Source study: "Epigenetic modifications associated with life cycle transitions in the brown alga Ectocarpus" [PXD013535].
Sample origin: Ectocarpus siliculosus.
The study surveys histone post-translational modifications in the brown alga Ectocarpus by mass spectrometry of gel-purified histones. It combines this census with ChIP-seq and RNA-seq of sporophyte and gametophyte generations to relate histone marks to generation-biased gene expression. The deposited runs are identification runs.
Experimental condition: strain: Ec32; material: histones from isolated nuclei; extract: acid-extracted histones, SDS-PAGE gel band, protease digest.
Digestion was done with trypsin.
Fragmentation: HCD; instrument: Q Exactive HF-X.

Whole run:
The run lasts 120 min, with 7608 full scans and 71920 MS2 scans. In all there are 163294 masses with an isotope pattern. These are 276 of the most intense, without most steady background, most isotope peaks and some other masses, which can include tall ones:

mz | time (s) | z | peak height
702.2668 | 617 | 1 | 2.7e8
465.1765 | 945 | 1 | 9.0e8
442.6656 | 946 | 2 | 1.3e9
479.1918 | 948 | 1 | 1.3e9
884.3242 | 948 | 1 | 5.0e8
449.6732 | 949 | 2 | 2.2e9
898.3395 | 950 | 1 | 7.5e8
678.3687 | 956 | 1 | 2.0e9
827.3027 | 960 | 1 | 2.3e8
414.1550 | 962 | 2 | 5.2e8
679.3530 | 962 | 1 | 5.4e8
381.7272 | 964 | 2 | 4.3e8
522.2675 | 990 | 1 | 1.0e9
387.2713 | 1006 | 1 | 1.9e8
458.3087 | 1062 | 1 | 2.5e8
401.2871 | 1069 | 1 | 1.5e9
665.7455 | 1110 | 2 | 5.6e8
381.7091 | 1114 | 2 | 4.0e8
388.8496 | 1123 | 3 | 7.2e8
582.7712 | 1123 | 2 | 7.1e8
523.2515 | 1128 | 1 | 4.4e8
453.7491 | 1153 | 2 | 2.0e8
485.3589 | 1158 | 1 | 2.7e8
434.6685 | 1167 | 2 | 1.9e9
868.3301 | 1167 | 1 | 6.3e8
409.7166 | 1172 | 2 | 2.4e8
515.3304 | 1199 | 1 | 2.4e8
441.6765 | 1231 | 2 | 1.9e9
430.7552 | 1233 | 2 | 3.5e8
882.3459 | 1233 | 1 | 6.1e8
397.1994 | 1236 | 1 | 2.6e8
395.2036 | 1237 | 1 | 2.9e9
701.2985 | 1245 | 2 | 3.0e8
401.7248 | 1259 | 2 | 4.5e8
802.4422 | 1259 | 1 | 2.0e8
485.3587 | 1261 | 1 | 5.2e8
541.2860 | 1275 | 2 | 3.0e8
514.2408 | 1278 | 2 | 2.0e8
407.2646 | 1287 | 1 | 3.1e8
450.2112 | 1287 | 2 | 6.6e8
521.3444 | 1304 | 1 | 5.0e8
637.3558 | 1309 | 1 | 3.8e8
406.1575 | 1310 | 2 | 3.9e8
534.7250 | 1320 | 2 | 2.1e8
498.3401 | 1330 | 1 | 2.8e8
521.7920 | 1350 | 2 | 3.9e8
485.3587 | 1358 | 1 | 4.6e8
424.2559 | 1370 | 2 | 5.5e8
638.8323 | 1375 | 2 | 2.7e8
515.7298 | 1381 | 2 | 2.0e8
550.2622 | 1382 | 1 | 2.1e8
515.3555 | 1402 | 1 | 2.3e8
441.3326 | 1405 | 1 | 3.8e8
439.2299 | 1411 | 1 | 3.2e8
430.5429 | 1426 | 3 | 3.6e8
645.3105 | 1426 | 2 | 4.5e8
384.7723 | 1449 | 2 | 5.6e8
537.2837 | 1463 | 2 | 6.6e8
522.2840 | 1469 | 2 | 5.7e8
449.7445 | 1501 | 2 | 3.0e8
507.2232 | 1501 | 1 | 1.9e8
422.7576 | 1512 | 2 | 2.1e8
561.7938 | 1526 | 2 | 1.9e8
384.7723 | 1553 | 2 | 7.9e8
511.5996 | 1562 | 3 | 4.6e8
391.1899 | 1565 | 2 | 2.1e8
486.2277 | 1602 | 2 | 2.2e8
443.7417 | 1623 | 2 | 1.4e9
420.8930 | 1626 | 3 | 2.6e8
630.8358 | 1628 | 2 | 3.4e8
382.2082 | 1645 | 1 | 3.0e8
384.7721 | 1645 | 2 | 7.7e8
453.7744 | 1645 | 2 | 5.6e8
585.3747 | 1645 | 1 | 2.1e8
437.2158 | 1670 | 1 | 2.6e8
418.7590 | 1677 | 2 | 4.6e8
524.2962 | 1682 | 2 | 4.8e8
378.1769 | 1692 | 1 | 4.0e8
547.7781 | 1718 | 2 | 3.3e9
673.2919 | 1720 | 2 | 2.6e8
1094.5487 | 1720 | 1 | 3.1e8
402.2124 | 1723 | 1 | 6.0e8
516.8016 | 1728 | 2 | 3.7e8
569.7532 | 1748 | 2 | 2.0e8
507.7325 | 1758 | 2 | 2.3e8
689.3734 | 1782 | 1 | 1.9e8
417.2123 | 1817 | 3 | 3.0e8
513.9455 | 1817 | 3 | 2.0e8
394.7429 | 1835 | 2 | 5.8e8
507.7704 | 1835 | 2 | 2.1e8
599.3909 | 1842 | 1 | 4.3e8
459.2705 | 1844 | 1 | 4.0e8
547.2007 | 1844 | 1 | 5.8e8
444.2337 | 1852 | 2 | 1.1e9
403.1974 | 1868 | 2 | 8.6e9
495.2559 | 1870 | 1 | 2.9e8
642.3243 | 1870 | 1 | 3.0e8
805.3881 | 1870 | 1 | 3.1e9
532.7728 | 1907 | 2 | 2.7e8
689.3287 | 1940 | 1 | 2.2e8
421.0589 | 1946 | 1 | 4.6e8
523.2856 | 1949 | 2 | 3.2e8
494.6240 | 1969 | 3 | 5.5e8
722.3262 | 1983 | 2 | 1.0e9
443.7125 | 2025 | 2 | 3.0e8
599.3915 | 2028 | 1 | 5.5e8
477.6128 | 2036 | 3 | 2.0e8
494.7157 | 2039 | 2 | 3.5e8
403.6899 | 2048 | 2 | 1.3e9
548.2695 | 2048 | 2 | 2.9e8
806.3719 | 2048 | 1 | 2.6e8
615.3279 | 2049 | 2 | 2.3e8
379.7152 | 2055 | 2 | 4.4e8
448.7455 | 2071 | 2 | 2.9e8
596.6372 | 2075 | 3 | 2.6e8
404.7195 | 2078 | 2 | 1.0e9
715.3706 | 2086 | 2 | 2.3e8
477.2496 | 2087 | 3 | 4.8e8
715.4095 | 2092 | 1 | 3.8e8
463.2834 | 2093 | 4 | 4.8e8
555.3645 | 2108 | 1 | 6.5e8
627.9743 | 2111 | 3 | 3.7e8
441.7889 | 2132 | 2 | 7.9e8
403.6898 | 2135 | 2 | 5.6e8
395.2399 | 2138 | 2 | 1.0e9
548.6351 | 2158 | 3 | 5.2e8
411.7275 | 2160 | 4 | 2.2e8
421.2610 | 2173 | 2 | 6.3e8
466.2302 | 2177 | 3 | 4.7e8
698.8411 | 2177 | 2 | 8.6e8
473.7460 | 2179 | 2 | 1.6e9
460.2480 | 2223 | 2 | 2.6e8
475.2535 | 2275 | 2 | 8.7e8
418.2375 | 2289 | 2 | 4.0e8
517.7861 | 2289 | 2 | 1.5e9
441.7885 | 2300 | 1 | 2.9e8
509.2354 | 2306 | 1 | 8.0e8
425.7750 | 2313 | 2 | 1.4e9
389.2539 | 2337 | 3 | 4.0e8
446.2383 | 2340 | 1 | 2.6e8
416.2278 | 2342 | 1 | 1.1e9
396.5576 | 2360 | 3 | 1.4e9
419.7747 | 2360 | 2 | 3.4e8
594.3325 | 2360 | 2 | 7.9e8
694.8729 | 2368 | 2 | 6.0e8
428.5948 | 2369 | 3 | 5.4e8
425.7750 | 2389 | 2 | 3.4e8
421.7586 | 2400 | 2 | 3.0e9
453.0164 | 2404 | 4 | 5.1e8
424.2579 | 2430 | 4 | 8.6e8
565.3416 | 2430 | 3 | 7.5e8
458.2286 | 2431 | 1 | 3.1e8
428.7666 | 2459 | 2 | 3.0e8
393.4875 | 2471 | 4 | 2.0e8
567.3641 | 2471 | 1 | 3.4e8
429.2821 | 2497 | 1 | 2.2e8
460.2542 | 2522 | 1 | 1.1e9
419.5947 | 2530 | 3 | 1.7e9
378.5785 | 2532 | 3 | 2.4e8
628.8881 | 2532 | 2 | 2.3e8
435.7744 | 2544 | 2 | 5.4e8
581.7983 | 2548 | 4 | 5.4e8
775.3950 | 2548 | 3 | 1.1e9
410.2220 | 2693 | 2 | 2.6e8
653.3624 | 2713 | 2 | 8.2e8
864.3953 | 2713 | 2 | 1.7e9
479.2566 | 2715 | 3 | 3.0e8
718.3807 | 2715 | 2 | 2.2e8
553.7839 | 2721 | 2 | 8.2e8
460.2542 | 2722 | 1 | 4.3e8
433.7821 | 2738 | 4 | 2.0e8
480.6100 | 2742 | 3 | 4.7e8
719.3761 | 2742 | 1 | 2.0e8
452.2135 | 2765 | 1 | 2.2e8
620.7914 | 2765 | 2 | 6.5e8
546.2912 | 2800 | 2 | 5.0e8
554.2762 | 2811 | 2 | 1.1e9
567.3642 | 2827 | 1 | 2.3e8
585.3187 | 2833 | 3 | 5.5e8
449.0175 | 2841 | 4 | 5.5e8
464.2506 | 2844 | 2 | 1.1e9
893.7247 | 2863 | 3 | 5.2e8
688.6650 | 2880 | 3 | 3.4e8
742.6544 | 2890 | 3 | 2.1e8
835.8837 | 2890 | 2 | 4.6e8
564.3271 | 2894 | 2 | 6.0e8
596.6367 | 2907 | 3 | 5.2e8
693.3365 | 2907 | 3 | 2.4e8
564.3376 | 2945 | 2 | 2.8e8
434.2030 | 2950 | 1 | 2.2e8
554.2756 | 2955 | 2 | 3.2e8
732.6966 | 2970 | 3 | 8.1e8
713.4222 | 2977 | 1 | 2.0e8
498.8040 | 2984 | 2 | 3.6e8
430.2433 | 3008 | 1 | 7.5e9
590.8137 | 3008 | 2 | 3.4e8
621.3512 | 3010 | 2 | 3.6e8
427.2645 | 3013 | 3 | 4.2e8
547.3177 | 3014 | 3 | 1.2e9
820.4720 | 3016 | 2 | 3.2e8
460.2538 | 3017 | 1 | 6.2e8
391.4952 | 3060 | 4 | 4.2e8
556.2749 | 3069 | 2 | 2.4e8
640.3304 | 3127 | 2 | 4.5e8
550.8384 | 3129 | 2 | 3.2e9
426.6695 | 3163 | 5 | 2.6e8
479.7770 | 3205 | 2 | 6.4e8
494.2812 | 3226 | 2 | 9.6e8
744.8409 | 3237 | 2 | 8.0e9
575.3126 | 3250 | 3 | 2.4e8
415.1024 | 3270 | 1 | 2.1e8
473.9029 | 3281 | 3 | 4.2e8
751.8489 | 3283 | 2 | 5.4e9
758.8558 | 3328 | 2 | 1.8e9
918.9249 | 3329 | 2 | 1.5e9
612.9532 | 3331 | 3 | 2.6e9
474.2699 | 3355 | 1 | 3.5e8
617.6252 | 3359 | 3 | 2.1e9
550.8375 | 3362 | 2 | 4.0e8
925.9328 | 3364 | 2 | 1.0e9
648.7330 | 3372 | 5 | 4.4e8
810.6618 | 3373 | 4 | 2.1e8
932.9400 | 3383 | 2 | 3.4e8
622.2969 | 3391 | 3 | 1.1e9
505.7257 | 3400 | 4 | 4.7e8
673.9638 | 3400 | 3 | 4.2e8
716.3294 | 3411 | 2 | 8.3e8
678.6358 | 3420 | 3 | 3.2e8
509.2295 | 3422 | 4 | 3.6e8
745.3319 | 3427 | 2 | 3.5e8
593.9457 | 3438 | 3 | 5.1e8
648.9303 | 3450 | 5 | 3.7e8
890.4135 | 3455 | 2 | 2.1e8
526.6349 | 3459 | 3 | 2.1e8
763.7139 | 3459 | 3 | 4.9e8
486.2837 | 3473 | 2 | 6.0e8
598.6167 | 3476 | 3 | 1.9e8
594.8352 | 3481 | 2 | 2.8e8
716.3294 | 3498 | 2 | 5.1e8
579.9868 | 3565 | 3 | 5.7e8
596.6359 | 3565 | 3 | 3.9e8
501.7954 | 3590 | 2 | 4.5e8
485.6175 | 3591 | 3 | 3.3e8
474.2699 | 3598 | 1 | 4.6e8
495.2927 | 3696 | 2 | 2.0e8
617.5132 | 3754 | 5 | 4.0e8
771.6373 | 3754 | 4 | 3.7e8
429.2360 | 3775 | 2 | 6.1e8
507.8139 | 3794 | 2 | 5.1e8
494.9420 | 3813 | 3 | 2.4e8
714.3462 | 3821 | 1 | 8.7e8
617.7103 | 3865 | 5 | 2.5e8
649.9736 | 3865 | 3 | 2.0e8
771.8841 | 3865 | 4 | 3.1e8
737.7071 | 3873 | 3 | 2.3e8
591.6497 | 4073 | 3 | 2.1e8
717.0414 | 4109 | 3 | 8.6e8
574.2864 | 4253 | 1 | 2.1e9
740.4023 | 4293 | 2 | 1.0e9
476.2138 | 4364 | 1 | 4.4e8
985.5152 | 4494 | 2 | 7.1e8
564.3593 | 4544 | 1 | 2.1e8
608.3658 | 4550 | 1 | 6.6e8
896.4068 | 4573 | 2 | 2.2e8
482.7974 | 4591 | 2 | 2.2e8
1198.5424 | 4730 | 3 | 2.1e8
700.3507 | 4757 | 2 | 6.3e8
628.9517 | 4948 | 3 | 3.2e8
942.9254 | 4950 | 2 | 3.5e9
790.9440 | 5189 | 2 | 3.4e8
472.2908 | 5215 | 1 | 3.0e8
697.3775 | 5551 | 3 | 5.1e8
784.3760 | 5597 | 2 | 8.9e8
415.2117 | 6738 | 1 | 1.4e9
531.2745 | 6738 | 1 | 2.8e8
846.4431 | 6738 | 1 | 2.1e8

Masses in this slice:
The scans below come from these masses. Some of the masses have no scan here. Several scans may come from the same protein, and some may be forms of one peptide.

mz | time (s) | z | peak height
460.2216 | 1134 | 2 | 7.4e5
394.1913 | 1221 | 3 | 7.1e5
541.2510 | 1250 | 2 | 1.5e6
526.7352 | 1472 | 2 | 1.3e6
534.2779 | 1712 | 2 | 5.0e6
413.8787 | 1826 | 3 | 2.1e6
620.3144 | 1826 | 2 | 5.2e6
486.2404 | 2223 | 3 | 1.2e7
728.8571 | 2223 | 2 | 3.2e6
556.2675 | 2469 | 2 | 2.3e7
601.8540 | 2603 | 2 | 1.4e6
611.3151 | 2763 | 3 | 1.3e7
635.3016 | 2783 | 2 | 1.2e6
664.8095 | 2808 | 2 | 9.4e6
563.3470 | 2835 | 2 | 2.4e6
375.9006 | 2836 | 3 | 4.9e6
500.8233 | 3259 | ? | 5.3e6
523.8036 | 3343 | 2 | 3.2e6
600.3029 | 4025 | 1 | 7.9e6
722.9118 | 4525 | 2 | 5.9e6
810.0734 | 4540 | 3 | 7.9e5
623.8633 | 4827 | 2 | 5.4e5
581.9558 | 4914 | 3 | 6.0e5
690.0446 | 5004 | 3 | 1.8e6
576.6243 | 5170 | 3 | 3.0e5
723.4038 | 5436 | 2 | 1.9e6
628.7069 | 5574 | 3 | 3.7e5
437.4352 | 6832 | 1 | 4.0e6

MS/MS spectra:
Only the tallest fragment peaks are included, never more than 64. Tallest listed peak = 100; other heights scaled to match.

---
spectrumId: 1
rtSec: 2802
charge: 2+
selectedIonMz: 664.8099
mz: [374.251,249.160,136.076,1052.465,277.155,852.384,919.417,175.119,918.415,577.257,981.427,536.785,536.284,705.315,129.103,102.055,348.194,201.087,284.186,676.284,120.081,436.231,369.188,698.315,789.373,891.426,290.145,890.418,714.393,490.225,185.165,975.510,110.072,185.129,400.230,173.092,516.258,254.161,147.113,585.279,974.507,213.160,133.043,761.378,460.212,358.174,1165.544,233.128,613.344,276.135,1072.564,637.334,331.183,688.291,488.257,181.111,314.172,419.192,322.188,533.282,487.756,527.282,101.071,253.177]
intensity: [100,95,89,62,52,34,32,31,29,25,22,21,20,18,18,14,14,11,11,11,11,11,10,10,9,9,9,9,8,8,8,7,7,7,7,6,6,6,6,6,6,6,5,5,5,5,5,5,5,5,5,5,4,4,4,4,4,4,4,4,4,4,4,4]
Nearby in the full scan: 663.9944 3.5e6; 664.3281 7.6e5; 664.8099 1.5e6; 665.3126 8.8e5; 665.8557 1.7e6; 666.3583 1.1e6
What each peak is:
mz,ion
101.071,Imm-Q
102.055,Imm-E
120.081,Imm-F
136.076,Imm-Y
173.092,int(AE-CO)
175.119,y1
185.129,int(LA)
201.087,int(AE)
249.160,a2
276.135,int(FQ)
277.155,b2
290.145,y2
314.172,int(LAE)
348.194,b3
419.192,y3
490.225,y4
577.257,y5
688.291,y6-NH3
705.315,y6
852.384,y7
981.427,y8
1052.465,y9
1165.544,y10
Candidate: YLAEFQSAEDR 99%

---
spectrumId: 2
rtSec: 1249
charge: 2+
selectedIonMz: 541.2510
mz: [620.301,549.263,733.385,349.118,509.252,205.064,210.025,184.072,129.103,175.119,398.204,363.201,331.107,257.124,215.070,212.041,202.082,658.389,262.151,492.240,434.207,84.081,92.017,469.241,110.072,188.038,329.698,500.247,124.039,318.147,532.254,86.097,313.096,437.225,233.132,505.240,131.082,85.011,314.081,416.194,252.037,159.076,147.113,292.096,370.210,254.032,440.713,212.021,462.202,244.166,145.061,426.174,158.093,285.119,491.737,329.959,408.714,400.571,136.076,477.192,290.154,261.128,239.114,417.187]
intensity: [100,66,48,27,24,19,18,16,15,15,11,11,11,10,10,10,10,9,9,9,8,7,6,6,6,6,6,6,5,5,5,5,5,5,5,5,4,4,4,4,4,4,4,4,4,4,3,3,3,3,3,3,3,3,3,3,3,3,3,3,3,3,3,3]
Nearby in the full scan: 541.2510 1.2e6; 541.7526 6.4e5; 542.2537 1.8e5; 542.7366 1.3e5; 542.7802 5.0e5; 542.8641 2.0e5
What each peak is:
mz,ion
86.097,Imm-L/I
145.061,b2
158.093,y1-NH3
175.119,y1
184.072,b3-H2O
202.082,b3
205.064,int(GM[Oxidation])
233.132,int(M[Oxidation]I-CO)
261.128,int(M[Oxidation]I)
262.151,y2
285.119,b4-CH4SO
292.096,int(SGM[Oxidation])
318.147,int(GM[Oxidation]I)
331.107,b4-H2O
349.118,b4
363.201,y3
398.204,b5-CH4SO
408.714,y8-CH4SO^2+
434.207,a5
440.713,y8^2+
462.202,b5
469.241,b6-CH4SO
492.240,y4
509.252,prec-CH4SO^2+
549.263,y5
620.301,y6
733.385,y7
Candidate: GSGM[Oxidation]IAGETSR 99%

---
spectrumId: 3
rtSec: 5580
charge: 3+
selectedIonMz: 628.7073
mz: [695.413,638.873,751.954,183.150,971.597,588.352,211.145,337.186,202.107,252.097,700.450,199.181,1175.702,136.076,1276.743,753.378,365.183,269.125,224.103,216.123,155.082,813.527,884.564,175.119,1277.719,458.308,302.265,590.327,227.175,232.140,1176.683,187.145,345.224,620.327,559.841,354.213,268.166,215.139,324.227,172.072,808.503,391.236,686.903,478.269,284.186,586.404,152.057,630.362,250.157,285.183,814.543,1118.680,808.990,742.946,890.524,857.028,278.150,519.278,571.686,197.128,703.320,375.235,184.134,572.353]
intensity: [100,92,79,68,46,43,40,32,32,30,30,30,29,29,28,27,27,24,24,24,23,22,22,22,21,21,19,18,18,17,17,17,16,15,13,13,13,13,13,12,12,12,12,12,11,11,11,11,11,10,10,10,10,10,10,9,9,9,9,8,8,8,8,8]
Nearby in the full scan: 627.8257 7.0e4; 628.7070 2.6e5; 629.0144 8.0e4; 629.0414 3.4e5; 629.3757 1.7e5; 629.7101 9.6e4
What each peak is:
mz,ion
155.082,int(GP)
172.072,b2
175.119,y1
183.150,int(PI-CO)
187.145,int(LT-CO)
197.128,int(LT-H2O)
199.181,int(II-CO)
211.145,int(PI)
215.139,int(LT)
227.175,int(II)
232.140,y2
252.097,b3-NH3
268.166,int(GPI)
269.125,b3
324.227,int(PII)
345.224,y3
365.183,b4-NH3
458.308,y4
478.269,b5-NH3
559.841,y10^2+
571.686,y16^3+
586.404,y5
588.352,y11^2+
630.362,y12-NH3^2+
638.873,y12^2+
686.903,y13-NH3^2+
695.413,y13^2+
700.450,y6
742.946,y14-H2O^2+
751.954,y14^2+
808.503,y15^2+
813.527,y7
857.028,y16^2+
884.564,y8
971.597,y9
1118.680,y10
1175.702,y11
1276.743,y12
Candidate: NGPIILTGFSALNKLLGR 99%

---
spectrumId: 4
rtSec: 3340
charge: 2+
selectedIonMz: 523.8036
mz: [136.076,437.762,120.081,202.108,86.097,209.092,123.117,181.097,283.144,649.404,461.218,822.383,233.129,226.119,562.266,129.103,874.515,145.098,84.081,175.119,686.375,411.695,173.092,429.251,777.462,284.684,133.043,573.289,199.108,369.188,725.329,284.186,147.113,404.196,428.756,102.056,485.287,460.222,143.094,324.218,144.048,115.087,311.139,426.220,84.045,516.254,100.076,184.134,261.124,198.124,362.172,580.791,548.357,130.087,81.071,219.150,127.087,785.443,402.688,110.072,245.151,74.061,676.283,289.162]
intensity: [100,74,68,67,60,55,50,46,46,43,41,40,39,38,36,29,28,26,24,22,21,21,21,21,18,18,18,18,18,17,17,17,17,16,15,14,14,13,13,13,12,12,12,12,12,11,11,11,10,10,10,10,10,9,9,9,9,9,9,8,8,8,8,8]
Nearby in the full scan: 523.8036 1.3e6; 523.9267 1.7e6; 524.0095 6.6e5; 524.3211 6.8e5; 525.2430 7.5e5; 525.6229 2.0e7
What each peak is:
mz,ion
74.061,Imm-T
84.045,Imm-Q-NH3
86.097,Imm-L/I
120.081,Imm-F
145.098,a2
173.092,b2
175.119,y1
428.756,y7-H2O^2+
429.251,y7-NH3^2+
437.762,y7^2+
548.357,y4
649.404,y5
777.462,y6
874.515,y7
Candidate: ATPQTLFLR 99%

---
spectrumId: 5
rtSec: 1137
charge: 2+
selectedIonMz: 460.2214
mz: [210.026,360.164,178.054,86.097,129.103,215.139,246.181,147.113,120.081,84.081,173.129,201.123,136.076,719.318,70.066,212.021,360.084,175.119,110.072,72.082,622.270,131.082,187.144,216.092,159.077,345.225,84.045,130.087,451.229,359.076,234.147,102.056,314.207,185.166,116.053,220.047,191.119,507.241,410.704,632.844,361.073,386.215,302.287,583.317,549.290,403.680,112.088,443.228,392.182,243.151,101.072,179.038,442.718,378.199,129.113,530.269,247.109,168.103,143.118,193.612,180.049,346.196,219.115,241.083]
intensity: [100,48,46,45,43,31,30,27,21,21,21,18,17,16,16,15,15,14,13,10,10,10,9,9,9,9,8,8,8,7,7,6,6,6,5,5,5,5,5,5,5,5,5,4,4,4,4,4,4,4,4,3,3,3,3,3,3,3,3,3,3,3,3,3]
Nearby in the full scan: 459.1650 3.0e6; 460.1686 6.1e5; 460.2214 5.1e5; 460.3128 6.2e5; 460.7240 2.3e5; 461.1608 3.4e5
What each peak is:
mz,ion
70.066,Imm-P
84.045,Imm-E-H2O
84.081,Imm-K-NH3
86.097,Imm-L/I
102.056,Imm-E
129.103,y1-H2O
130.087,y1-NH3
147.113,y1
173.129,a2
201.123,b2
360.164,y7^2+
378.199,y4
403.680,y8^2+
507.241,y5
622.270,y6
719.318,y7
Candidate: ISPDESSGK 95%

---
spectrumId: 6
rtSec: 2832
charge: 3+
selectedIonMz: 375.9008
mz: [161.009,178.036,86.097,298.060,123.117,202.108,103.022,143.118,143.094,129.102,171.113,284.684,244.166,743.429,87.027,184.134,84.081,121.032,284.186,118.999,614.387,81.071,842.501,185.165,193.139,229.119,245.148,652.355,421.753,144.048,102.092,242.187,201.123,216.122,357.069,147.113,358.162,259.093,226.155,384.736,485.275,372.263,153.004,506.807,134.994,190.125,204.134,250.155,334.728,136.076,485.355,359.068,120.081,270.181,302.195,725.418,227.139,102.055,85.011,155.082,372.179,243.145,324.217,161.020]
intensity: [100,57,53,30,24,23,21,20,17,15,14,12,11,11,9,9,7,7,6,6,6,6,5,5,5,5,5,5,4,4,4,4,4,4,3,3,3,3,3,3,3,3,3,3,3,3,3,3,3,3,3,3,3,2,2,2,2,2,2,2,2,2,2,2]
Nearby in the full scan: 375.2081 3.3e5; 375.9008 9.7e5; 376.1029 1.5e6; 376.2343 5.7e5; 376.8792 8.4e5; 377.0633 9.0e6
What each peak is:
mz,ion
84.081,Imm-K-NH3
86.097,Imm-L/I
102.055,Imm-E
129.102,y1-H2O
143.118,a2
147.113,y1
171.113,b2
226.155,y2-H2O
227.139,y2-NH3
244.166,y2
270.181,int(GLV)
358.162,int(VEE)
372.179,int(EEL)
372.263,y3
421.753,y7^2+
506.807,y9^2+
614.387,y5
725.418,y6-H2O
743.429,y6
842.501,y7
Candidate: IGLVEELKPK 99%

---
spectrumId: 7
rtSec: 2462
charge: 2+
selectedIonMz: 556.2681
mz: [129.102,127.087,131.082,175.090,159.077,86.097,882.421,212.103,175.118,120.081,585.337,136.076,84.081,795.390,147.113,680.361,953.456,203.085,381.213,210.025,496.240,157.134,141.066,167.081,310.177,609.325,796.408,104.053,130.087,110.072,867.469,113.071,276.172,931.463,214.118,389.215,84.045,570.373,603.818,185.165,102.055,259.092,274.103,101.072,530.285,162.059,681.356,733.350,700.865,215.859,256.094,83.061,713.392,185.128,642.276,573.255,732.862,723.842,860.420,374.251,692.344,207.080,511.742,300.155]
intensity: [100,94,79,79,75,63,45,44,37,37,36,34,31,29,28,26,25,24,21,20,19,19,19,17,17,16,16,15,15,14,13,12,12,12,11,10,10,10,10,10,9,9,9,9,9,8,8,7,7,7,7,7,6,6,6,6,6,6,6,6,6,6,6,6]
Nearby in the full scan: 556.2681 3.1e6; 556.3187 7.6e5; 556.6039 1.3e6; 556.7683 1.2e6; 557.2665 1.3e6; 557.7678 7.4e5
What each peak is:
mz,ion
84.081,Imm-K-NH3
86.097,Imm-L/I
129.102,y1-H2O
130.087,y1-NH3
131.082,a2
136.076,Imm-Y
141.066,b2-H2O
147.113,y1
157.134,int(AL-CO)
159.077,b2
185.128,int(AL)
212.103,b3-H2O
256.094,int(ASD-H2O)
274.103,int(ASD)
300.155,int(DAL)
310.177,y2
381.213,y3
496.240,y4
511.742,y10-H2O^2+
609.325,y5
680.361,y6
795.390,y7
882.421,y8
953.456,y9
Candidate: ASASDALDAYK 99%

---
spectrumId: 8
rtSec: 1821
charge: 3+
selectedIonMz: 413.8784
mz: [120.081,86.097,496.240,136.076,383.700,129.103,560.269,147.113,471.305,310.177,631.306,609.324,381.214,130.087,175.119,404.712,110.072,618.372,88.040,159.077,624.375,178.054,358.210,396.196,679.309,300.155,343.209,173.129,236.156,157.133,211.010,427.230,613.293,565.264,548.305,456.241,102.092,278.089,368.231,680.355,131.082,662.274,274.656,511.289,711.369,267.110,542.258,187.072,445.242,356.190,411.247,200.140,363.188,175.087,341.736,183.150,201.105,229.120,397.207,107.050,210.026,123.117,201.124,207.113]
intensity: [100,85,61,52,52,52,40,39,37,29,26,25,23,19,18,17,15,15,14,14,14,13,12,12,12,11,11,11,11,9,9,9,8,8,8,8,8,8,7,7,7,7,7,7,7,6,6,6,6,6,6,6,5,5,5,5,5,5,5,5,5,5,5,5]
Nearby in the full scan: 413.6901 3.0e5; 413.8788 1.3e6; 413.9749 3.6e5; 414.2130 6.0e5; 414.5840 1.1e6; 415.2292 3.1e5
Relative to scan 7, the neutral mass is about 128.09 Da heavier. The peaks in common include scan 7's y1, y2, y3, y4 and y5.
What each peak is:
mz,ion
86.097,Imm-L/I
88.040,Imm-D
129.103,y1-H2O
130.087,y1-NH3
131.082,int(AS-CO)
136.076,Imm-Y
147.113,y1
159.077,int(AS)
187.072,int(DA)
200.140,b2
201.124,int(LD-CO)
229.120,int(LD)
300.155,int(DAL)
310.177,y2
358.210,b4
381.214,y3
427.230,b5-H2O
445.242,b5
496.240,y4
542.258,b6-H2O
560.269,b6
609.324,y5
613.293,b7-H2O
631.306,b7
Candidate: KASASDALDAYK 99%
Further peaks fit a co-eluting peptide: KVADPLFPARK, charge 3, m/z 414.58; its peaks: y4 471.305, b5 511.289, y5 618.372, b6 624.375

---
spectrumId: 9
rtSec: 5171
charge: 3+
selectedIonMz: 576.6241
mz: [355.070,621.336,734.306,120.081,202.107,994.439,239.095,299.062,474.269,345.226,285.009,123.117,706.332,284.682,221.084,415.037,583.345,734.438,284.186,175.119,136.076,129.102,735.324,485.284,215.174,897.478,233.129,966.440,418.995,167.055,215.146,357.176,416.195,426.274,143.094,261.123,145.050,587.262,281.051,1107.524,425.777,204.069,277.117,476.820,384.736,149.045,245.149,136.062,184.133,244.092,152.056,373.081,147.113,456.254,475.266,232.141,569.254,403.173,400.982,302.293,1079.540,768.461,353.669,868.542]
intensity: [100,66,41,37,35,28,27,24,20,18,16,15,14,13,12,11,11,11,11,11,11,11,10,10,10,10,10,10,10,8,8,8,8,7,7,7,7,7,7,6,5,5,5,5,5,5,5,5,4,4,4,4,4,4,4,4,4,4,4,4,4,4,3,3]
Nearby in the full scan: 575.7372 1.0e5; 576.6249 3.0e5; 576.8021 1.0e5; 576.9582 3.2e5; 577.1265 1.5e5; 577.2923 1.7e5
What each peak is:
mz,ion
120.081,Imm-F
136.076,Imm-Y
175.119,y1
232.141,y2
345.226,y3
403.173,b3
416.195,b7^2+
456.254,y4-H2O
474.269,y4
569.254,b5-H2O
587.262,b5
621.336,y5
897.478,y7
994.439,b8
1079.540,a9
1107.524,b9
Candidate: DMRPSFPYIFELGR 99%

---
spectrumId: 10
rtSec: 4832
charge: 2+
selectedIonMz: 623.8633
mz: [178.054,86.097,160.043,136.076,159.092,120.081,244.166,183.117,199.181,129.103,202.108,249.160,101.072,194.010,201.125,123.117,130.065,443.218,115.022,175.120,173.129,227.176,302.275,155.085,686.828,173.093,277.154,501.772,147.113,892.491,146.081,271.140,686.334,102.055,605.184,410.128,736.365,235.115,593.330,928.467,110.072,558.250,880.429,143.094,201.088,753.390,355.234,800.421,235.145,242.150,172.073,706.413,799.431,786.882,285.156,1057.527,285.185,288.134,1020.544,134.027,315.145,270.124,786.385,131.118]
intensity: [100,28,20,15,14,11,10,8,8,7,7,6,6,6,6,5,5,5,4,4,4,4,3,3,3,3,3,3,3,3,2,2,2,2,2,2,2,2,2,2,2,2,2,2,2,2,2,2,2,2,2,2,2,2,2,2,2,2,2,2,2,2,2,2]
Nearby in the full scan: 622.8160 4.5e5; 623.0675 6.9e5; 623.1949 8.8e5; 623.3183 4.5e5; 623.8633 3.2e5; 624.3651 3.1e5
What each peak is:
mz,ion
86.097,Imm-L/I
101.072,Imm-Q
129.103,y1-H2O
136.076,Imm-Y
147.113,y1
159.092,Imm-W
199.181,a2
227.176,b2
244.166,y2
355.234,b3
501.772,y8-H2O^2+
593.330,y5
706.413,y6
892.491,y7
1020.544,y8
Candidate: ILQWLSYVPK 99%

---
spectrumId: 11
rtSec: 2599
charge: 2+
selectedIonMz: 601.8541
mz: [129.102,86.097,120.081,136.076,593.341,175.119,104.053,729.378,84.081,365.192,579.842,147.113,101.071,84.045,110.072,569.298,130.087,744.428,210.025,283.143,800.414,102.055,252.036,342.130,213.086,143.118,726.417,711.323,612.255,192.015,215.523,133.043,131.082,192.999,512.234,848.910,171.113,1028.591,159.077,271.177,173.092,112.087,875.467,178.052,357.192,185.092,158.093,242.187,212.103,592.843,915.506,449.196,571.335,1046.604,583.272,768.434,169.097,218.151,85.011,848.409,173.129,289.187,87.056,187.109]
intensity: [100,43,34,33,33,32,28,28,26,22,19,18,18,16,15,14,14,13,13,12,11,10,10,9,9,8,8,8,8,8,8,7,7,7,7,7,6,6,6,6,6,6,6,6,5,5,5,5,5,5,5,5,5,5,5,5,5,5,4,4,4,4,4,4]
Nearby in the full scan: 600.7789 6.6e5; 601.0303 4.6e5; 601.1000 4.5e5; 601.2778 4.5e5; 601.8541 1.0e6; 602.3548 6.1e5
What each peak is:
mz,ion
84.045,Imm-Q-NH3
86.097,Imm-L/I
101.071,Imm-Q
112.087,Imm-R-NH3
120.081,Imm-F
158.093,y1-NH3
175.119,y1
271.177,y2-NH3
593.341,prec-NH3^2+
768.434,b7
915.506,b8
1028.591,b9
1046.604,y9
Candidate: RATPQTLFLR 90%
Further peaks fit a co-eluting peptide: ATVKGLSSMQAPEDVAAK, charge 3, m/z 601.65; its peaks: y1 147.113, b2 173.092, y2 218.151, y3 289.187, y7 729.378, b8 744.428, y8 800.414, b9 875.467

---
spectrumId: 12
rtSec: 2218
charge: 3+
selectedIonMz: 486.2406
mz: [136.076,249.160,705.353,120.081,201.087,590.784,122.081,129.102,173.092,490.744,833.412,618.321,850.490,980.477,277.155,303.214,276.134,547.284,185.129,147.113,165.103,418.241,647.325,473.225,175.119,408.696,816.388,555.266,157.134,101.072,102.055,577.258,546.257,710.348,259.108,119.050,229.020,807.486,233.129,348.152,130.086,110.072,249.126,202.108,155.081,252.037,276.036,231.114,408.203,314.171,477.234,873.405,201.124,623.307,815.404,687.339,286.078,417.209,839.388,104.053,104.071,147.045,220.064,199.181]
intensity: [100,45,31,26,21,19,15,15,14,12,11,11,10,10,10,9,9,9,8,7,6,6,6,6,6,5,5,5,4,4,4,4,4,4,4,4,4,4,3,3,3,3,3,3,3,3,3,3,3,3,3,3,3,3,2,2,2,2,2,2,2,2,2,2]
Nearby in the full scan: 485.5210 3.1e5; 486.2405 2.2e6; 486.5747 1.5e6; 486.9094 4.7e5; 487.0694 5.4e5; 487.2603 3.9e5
Compared with scan 1, the neutral mass is about 128.09 Da heavier. Recurring here: scan 1's b2. Shifted by that mass: that scan's y1 to 303.214 (y2 here), y2 to 418.241 (y3 here), y3 to 547.284 (y4 here), y4 to 618.321 (y5 here), y5 to 705.353 (y6 here).
What each peak is:
mz,ion
101.072,Imm-Q
102.055,Imm-E
120.081,Imm-F
129.102,y1-H2O
130.086,y1-NH3
136.076,Imm-Y
147.113,y1
157.134,int(LA-CO)
173.092,int(AE-CO)
185.129,int(LA)
201.087,int(AE)
249.160,a2
276.134,int(FQ)
277.155,b2
303.214,y2
314.171,int(LAE)
408.203,y7-H2O^2+
408.696,y7-NH3^2+
417.209,y7^2+
418.241,y3
477.234,b4
490.744,y8^2+
546.257,y9-H2O^2+
547.284,y4
555.266,y9^2+
590.784,y10^2+
618.321,y5
647.325,y11^2+
687.339,y6-H2O
705.353,y6
815.404,y7-H2O
816.388,y7-NH3
833.412,y7
839.388,b7
980.477,y8
Candidate: YLAEFQSAEDRK 99%

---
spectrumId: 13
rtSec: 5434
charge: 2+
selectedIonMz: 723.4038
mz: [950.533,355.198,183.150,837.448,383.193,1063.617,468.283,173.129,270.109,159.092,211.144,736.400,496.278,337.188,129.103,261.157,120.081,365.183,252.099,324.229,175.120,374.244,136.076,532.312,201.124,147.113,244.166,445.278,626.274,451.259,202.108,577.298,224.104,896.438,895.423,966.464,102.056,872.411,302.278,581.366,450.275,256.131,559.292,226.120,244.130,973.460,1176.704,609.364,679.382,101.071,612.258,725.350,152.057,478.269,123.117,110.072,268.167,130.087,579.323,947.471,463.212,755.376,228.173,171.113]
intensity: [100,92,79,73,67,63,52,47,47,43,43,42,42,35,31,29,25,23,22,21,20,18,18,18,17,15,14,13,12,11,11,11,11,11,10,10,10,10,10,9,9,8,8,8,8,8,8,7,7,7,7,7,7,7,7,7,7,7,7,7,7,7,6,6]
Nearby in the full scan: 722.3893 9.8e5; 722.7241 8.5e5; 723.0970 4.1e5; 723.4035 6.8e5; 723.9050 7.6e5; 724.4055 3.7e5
What each peak is:
mz,ion
120.081,Imm-F
129.103,y1-H2O
130.087,y1-NH3
147.113,y1
183.150,int(PI-CO)
211.144,int(PI)
244.130,y2-NH3
252.099,b3-H2O
261.157,y2
268.167,int(GPI)
270.109,b3
324.229,int(PII)
355.198,a4
365.183,b4-H2O
374.244,y3
383.193,b4
445.278,y4
468.283,a5
478.269,b5-H2O
496.278,b5
532.312,y5
581.366,a6
609.364,b6
679.382,y6
736.400,y7
837.448,y8
950.533,y9
1063.617,y10
1176.704,y11
Candidate: N[Deamidated]GPIILTGFSALNK 98%

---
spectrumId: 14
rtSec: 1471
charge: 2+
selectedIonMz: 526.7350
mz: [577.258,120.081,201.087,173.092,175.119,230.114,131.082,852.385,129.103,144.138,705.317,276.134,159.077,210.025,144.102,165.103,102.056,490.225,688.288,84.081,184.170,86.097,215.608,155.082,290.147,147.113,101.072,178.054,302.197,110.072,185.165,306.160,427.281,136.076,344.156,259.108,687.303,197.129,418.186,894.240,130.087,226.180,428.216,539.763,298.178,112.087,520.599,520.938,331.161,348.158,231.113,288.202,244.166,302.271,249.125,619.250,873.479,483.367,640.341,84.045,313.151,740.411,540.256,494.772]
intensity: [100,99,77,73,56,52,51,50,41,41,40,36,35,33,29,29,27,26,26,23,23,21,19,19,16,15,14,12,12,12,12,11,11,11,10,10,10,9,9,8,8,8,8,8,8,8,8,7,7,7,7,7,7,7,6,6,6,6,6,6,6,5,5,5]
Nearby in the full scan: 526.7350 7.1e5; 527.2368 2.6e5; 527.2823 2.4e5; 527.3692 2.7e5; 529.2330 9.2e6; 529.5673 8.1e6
Against scan 1, the neutral mass is about 276.15 Da lighter. The peaks in common include scan 1's y1, y2, y4, y5, y6 and y7.
What each peak is:
mz,ion
84.045,Imm-E-H2O
101.072,Imm-Q
102.056,Imm-E
112.087,Imm-R-NH3
120.081,Imm-F
131.082,int(SA-CO)
159.077,int(SA)
173.092,a2
175.119,y1
201.087,b2
276.134,int(FQ)
290.147,y2
344.156,y6-H2O^2+
348.158,b3
418.186,y7-NH3^2+
490.225,y4
577.258,y5
687.303,y6-H2O
688.288,y6-NH3
705.317,y6
852.385,y7
Candidate: AEFQSAEDR 99%

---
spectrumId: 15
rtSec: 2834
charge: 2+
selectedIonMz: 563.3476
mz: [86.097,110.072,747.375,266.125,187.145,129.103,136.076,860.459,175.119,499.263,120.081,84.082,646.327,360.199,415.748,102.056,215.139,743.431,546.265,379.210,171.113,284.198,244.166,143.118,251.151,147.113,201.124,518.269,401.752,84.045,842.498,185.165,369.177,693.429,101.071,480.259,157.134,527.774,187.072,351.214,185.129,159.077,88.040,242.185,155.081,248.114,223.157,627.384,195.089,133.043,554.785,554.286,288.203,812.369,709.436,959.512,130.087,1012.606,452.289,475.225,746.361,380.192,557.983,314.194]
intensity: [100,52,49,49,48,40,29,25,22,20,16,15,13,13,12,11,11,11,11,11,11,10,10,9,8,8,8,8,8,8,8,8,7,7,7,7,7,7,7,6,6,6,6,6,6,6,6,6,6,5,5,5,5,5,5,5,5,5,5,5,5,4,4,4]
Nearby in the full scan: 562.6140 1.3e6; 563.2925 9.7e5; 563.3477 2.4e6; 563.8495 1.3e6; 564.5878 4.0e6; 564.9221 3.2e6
The same neutral mass as scan 6, in a different charge state and at about the same time. Recurring here: scan 6's b2, y1, y2, y6 and y7.
What each peak is:
mz,ion
84.045,Imm-E-H2O
84.082,Imm-K-NH3
86.097,Imm-L/I
102.056,Imm-E
129.103,y1-H2O
130.087,y1-NH3
143.118,a2
147.113,y1
171.113,b2
244.166,y2
284.198,b3
743.431,y6
842.498,y7
1012.606,y9
Candidate: IGLVEELKPK 99%

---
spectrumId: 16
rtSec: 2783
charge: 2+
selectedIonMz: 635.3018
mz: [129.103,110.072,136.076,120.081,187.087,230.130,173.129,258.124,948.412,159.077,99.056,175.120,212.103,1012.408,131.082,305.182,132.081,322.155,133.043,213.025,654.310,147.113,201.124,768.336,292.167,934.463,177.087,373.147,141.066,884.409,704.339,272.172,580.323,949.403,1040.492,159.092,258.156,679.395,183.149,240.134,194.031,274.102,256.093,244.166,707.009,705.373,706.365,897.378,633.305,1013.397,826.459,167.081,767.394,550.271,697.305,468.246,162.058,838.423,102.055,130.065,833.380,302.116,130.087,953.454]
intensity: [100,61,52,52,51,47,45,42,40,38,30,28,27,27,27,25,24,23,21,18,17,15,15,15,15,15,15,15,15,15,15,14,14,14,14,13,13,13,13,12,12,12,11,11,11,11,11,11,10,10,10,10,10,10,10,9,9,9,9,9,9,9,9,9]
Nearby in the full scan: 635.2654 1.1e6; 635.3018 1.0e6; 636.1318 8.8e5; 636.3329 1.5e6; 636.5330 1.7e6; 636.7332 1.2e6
Compared with scan 7, the neutral mass is about 158.07 Da heavier. Shared peaks include that scan's b2. Moved by the same mass: that scan's y1 to 305.182 (y3 here), y2 to 468.246 (y4 here), y4 to 654.310 (y6 here), y5 to 767.394 (y7 here), y7 to 953.454 (y9 here).
What each peak is:
mz,ion
131.082,a2
136.076,Imm-Y
141.066,b2-H2O
159.077,b2
177.087,y2
212.103,b3-H2O
256.093,int(ASD-H2O)
274.102,int(ASD)
305.182,y3
468.246,y4
654.310,y6
767.394,y7
953.454,y9
1040.492,y10
Candidate: ASASDALDAYKSA 99%

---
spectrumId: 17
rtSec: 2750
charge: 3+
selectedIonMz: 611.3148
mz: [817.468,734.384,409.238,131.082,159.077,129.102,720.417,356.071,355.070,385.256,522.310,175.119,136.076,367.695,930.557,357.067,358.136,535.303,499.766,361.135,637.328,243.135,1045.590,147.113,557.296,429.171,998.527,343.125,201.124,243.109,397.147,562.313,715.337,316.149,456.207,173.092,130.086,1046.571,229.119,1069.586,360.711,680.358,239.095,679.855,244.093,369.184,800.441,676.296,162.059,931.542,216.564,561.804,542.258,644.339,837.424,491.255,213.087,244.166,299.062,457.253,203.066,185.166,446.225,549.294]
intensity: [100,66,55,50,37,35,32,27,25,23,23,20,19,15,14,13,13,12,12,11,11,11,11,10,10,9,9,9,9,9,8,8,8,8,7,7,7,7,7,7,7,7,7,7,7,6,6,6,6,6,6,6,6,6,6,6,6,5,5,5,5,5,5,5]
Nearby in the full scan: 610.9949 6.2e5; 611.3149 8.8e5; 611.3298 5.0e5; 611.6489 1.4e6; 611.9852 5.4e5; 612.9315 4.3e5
What each peak is:
mz,ion
131.082,a2
159.077,b2
175.119,y1
201.124,int(DL-CO)
203.066,int(SD)
229.119,int(DL)
243.109,int(NQ)
244.093,int(QD)
316.149,int(SDL)
343.125,b4-H2O
358.136,int(NQD)
360.711,y6^2+
361.135,b4
385.256,y3
409.238,y7^2+
429.171,int(ANQD)
456.207,b5-H2O
522.310,y4
644.339,y11^2+
679.855,y12^2+
680.358,y12^2+ iso1
715.337,b14-H2O^2+
720.417,y6
800.441,y7-NH3
817.468,y7
837.424,y15^2+
930.557,y8
1045.590,y9
Candidate: SASDLANQDLPPTHPIR 99%

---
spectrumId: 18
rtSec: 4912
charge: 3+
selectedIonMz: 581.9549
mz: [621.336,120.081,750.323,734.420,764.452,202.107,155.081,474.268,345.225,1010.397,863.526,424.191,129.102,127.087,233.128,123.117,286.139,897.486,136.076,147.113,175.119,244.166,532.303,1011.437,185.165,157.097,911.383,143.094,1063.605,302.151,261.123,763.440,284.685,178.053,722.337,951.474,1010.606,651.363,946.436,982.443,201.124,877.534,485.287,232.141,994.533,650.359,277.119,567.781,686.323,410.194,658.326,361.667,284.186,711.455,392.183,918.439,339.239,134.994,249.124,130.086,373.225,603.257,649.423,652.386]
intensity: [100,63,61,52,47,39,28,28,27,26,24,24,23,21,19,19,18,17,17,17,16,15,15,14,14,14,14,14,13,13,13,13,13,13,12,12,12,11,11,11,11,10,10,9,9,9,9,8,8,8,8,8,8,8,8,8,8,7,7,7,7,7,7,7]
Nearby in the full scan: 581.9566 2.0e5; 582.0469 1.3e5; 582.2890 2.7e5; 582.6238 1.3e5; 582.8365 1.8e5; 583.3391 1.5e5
Relative to scan 9, this peptide measures about 15.99 Da heavier. Shared peaks include scan 9's y1, y2, y3, y4, y5 and y7. Shifted by that mass, divided by the ion's charge: that scan's b5 to 603.257, b7^2+ to 424.191.
What each peak is:
mz,ion
120.081,Imm-F
136.076,Imm-Y
175.119,y1
232.141,y2
345.225,y3
424.191,b7^2+
474.268,y4
603.257,b5
621.336,y5
686.323,b6-CH4SO
734.420,y6
750.323,b6
897.486,y7
994.533,y8
Candidate: DM[Oxidation]RPSFPYIFELGR 99%

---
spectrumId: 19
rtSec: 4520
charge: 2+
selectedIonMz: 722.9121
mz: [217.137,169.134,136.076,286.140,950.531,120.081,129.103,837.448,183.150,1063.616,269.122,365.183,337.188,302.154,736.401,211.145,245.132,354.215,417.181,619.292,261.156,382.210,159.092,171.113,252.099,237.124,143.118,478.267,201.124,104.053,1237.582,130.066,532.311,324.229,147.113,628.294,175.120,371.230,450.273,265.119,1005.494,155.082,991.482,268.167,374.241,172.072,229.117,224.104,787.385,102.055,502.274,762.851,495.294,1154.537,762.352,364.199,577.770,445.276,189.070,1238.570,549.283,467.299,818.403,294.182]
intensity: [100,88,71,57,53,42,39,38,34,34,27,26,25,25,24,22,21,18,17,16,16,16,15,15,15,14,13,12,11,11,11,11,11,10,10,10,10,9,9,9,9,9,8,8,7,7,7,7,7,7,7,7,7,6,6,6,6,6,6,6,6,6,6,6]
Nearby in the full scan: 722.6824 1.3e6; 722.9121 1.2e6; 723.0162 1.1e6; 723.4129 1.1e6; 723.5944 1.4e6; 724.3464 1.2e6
Relative to scan 13, the neutral mass is about 0.98 Da lighter. Recurring here: scan 13's y2, y3, y4, y5, y7, y8, y9 and y10. Moved by the same mass: scan 13's b3 to 269.122, b4 to 382.210, b5 to 495.294.
What each peak is:
mz,ion
120.081,Imm-F
129.103,y1-H2O
147.113,y1
172.072,b2
252.099,b3-NH3
261.156,y2
268.167,int(GPI)
269.122,b3
324.229,int(PII)
354.215,a4
364.199,b4-H2O
365.183,b4-NH3
374.241,y3
382.210,b4
445.276,y4
467.299,a5
478.267,b5-NH3
495.294,b5
532.311,y5
736.401,y7
837.448,y8
950.531,y9
1063.616,y10
Candidate: NGPIILTGFSALNK 99%

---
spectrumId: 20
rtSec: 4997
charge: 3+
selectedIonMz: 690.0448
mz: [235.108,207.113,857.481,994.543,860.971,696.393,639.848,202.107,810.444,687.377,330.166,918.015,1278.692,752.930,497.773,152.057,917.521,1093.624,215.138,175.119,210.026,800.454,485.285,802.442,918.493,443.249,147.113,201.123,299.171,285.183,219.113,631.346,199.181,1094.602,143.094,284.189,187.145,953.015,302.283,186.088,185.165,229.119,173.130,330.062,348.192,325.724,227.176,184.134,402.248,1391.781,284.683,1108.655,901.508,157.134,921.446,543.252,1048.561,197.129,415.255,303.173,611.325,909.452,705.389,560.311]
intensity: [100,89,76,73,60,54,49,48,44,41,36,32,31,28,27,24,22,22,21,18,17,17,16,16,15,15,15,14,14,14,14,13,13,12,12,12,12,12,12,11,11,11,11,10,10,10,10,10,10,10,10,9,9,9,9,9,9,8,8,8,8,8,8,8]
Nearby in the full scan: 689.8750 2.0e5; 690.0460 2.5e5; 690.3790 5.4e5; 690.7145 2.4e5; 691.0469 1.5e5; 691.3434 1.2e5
What each peak is:
mz,ion
175.119,y1
186.088,int(GQ)
187.145,int(LT-CO)
197.129,int(LT-H2O)
199.181,int(II-CO)
201.123,int(DI-CO)
207.113,a2
215.138,int(LT)
227.176,int(II)
229.119,int(DI)
235.108,b2
299.171,int(IGQ)
330.166,int(LTD)
348.192,b3
402.248,y3
443.249,int(LTDI)
497.773,y9^2+
631.346,y12-NH3^2+
639.848,y12^2+
687.377,y6
696.393,y13^2+
752.930,y14^2+
800.454,y7
810.444,y15^2+
857.481,y8
860.971,y16^2+
917.521,y17^2+
918.015,y17^2+ iso1
953.015,y18^2+
994.543,y9
1093.624,y10
1278.692,y12
1391.781,y13
Candidate: YALTDIIGQVHGIGVENLR 99%

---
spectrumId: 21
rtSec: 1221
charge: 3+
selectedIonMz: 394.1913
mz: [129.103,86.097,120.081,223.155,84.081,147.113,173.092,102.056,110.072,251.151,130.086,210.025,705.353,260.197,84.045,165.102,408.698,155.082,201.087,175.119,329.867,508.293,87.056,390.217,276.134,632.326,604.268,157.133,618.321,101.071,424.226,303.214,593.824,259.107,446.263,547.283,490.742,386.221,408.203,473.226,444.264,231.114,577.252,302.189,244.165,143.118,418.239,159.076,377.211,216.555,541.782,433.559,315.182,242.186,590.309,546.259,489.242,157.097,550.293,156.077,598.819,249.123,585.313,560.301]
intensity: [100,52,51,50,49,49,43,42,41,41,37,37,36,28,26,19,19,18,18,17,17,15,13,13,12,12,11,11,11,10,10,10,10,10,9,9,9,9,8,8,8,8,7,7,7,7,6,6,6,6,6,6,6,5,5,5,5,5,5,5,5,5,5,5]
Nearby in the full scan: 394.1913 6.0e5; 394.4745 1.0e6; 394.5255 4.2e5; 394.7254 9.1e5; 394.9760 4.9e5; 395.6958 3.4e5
Against scan 14, this peptide measures about 128.10 Da heavier. The peaks in common include that scan's b2. Shifted by that mass: scan 14's y1 to 303.214 (y2 here), y2 to 418.239 (y3 here), y4 to 618.321 (y5 here), y5 to 705.353 (y6 here).
What each peak is:
mz,ion
84.045,Imm-E-H2O
84.081,Imm-K-NH3
101.071,Imm-Q
102.056,Imm-E
120.081,Imm-F
129.103,y1-H2O
130.086,y1-NH3
147.113,y1
173.092,a2
201.087,b2
303.214,y2
408.203,y7-H2O^2+
408.698,y7-NH3^2+
418.239,y3
490.742,y8^2+
546.259,y9-H2O^2+
547.283,y4
618.321,y5
705.353,y6
Candidate: AEFQSAEDRK 99%

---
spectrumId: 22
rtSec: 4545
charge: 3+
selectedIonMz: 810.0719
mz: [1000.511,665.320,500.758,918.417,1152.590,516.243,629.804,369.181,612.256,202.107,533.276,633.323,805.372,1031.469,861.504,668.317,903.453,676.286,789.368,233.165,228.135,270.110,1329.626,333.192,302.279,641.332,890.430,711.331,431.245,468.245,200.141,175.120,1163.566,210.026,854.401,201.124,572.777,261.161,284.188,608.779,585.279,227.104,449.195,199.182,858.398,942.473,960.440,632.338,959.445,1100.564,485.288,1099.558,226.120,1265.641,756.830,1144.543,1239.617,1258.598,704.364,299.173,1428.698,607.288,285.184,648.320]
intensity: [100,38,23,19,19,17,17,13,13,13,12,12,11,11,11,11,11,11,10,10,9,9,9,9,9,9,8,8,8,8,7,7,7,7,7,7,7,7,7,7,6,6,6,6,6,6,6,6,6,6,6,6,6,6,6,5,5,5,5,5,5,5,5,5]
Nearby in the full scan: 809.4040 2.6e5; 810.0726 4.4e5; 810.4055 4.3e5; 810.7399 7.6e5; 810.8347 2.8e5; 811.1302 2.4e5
What each peak is:
mz,ion
200.141,int(LN-CO)
227.104,int(PE)
228.135,int(LN)
233.165,a2
261.161,b2
270.110,int(PGD)
299.173,int(LNA)
333.192,y2
468.245,int(PGDVV)
500.758,y9^2+
516.243,b8^2+
533.276,y4
572.777,b9^2+
629.804,b10^2+
632.338,y5
665.320,b11^2+
805.372,b6
890.430,b16-NH3^2+
903.453,y8
959.445,y17^2+
1000.511,y9
1031.469,b8
1099.558,y10
1100.564,y10 iso1
1144.543,b9
1152.590,y11-H2O
1258.598,b10
1265.641,b11-CH4SO
1329.626,b11
1428.698,b12
Candidate: IFLHM[Oxidation]M[Oxidation]PELNAVPGDVVAEWK 99%

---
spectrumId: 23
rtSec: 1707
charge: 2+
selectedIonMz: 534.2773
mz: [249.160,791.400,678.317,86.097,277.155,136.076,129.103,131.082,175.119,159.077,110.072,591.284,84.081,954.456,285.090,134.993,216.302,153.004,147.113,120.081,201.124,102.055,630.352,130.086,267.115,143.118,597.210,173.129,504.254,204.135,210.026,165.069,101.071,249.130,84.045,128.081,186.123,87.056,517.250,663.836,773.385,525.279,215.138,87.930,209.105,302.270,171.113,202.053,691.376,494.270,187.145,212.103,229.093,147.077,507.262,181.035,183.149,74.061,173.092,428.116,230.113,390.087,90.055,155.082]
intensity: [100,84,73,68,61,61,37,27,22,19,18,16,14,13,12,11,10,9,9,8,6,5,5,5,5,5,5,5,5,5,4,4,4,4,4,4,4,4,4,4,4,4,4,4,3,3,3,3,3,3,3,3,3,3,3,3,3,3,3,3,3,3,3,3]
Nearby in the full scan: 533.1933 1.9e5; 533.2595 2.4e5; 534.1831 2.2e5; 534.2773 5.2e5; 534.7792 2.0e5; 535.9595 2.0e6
What each peak is:
mz,ion
86.097,Imm-L/I
87.056,Imm-N
136.076,Imm-Y
173.129,int(IS-CO)
175.119,y1
201.124,int(IS)
249.160,a2
277.155,b2
504.254,y5
591.284,y6
678.317,y7
773.385,y8-H2O
791.400,y8
954.456,y9
Candidate: IYISSNSGAR 99%

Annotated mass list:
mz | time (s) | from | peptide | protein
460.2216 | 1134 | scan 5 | ISPDESSGK | ACC
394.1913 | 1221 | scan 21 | AEFQSAEDRK | 14-3-3-like protein (D7FN58)
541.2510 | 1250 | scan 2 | GSGM[Oxidation]IAGETSR | ACC
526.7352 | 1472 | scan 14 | AEFQSAEDR | 14-3-3-like protein (D7FN58)
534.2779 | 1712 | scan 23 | IYISSNSGAR | ACC
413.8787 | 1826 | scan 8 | KASASDALDAYK | 14-3-3-like protein (D7FN58)
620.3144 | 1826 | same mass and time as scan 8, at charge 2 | KASASDALDAYK | 14-3-3-like protein (D7FN58)
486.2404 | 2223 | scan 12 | YLAEFQSAEDRK | 14-3-3-like protein (D7FN58)
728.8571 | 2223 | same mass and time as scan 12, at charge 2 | YLAEFQSAEDRK | 14-3-3-like protein (D7FN58)
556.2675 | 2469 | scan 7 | ASASDALDAYK | 14-3-3-like protein (D7FN58)
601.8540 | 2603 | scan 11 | RATPQTLFLR | ACC
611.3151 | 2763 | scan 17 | SASDLANQDLPPTHPIR | 14-3-3-like protein (D7FN58)
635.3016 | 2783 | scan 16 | ASASDALDAYKSA | 14-3-3-like protein (D7FN58)
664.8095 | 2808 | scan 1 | YLAEFQSAEDR | 14-3-3-like protein (D7FN58)
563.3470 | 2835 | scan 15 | IGLVEELKPK | ACC
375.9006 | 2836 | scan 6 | IGLVEELKPK | ACC
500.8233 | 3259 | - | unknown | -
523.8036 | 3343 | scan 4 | ATPQTLFLR | ACC
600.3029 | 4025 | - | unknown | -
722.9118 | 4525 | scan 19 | NGPIILTGFSALNK | ACC
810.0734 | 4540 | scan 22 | IFLHM[Oxidation]M[Oxidation]PELNAVPGDVVAEWK | ACC
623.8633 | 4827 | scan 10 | ILQWLSYVPK | ACC
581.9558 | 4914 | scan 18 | DM[Oxidation]RPSFPYIFELGR | ACC
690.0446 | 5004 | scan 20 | YALTDIIGQVHGIGVENLR | ACC
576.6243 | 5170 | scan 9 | DMRPSFPYIFELGR | ACC
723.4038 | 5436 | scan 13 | N[Deamidated]GPIILTGFSALNK | ACC
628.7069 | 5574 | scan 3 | NGPIILTGFSALNKLLGR | ACC
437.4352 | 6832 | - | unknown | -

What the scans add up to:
- Scans 1, 7, 8, 12, 14, 16, 17 and 21: 8 peptides of 14-3-3-like protein (1433:1, D7FN58). These scans cover residues 128-167 of its 250 residues.
- Scans 2, 3, 4, 5, 6, 9, 10, 11, 13, 15, 18, 19, 20, 22 and 23: 12 peptides of Acetyl-CoA carboxylase, partial (ACC, D7FZG6). These scans cover residues 111-124, 155-164, 206-226, 254-262, 457-476, 522-551, 585-602 and 637-646 of its 1048 residues.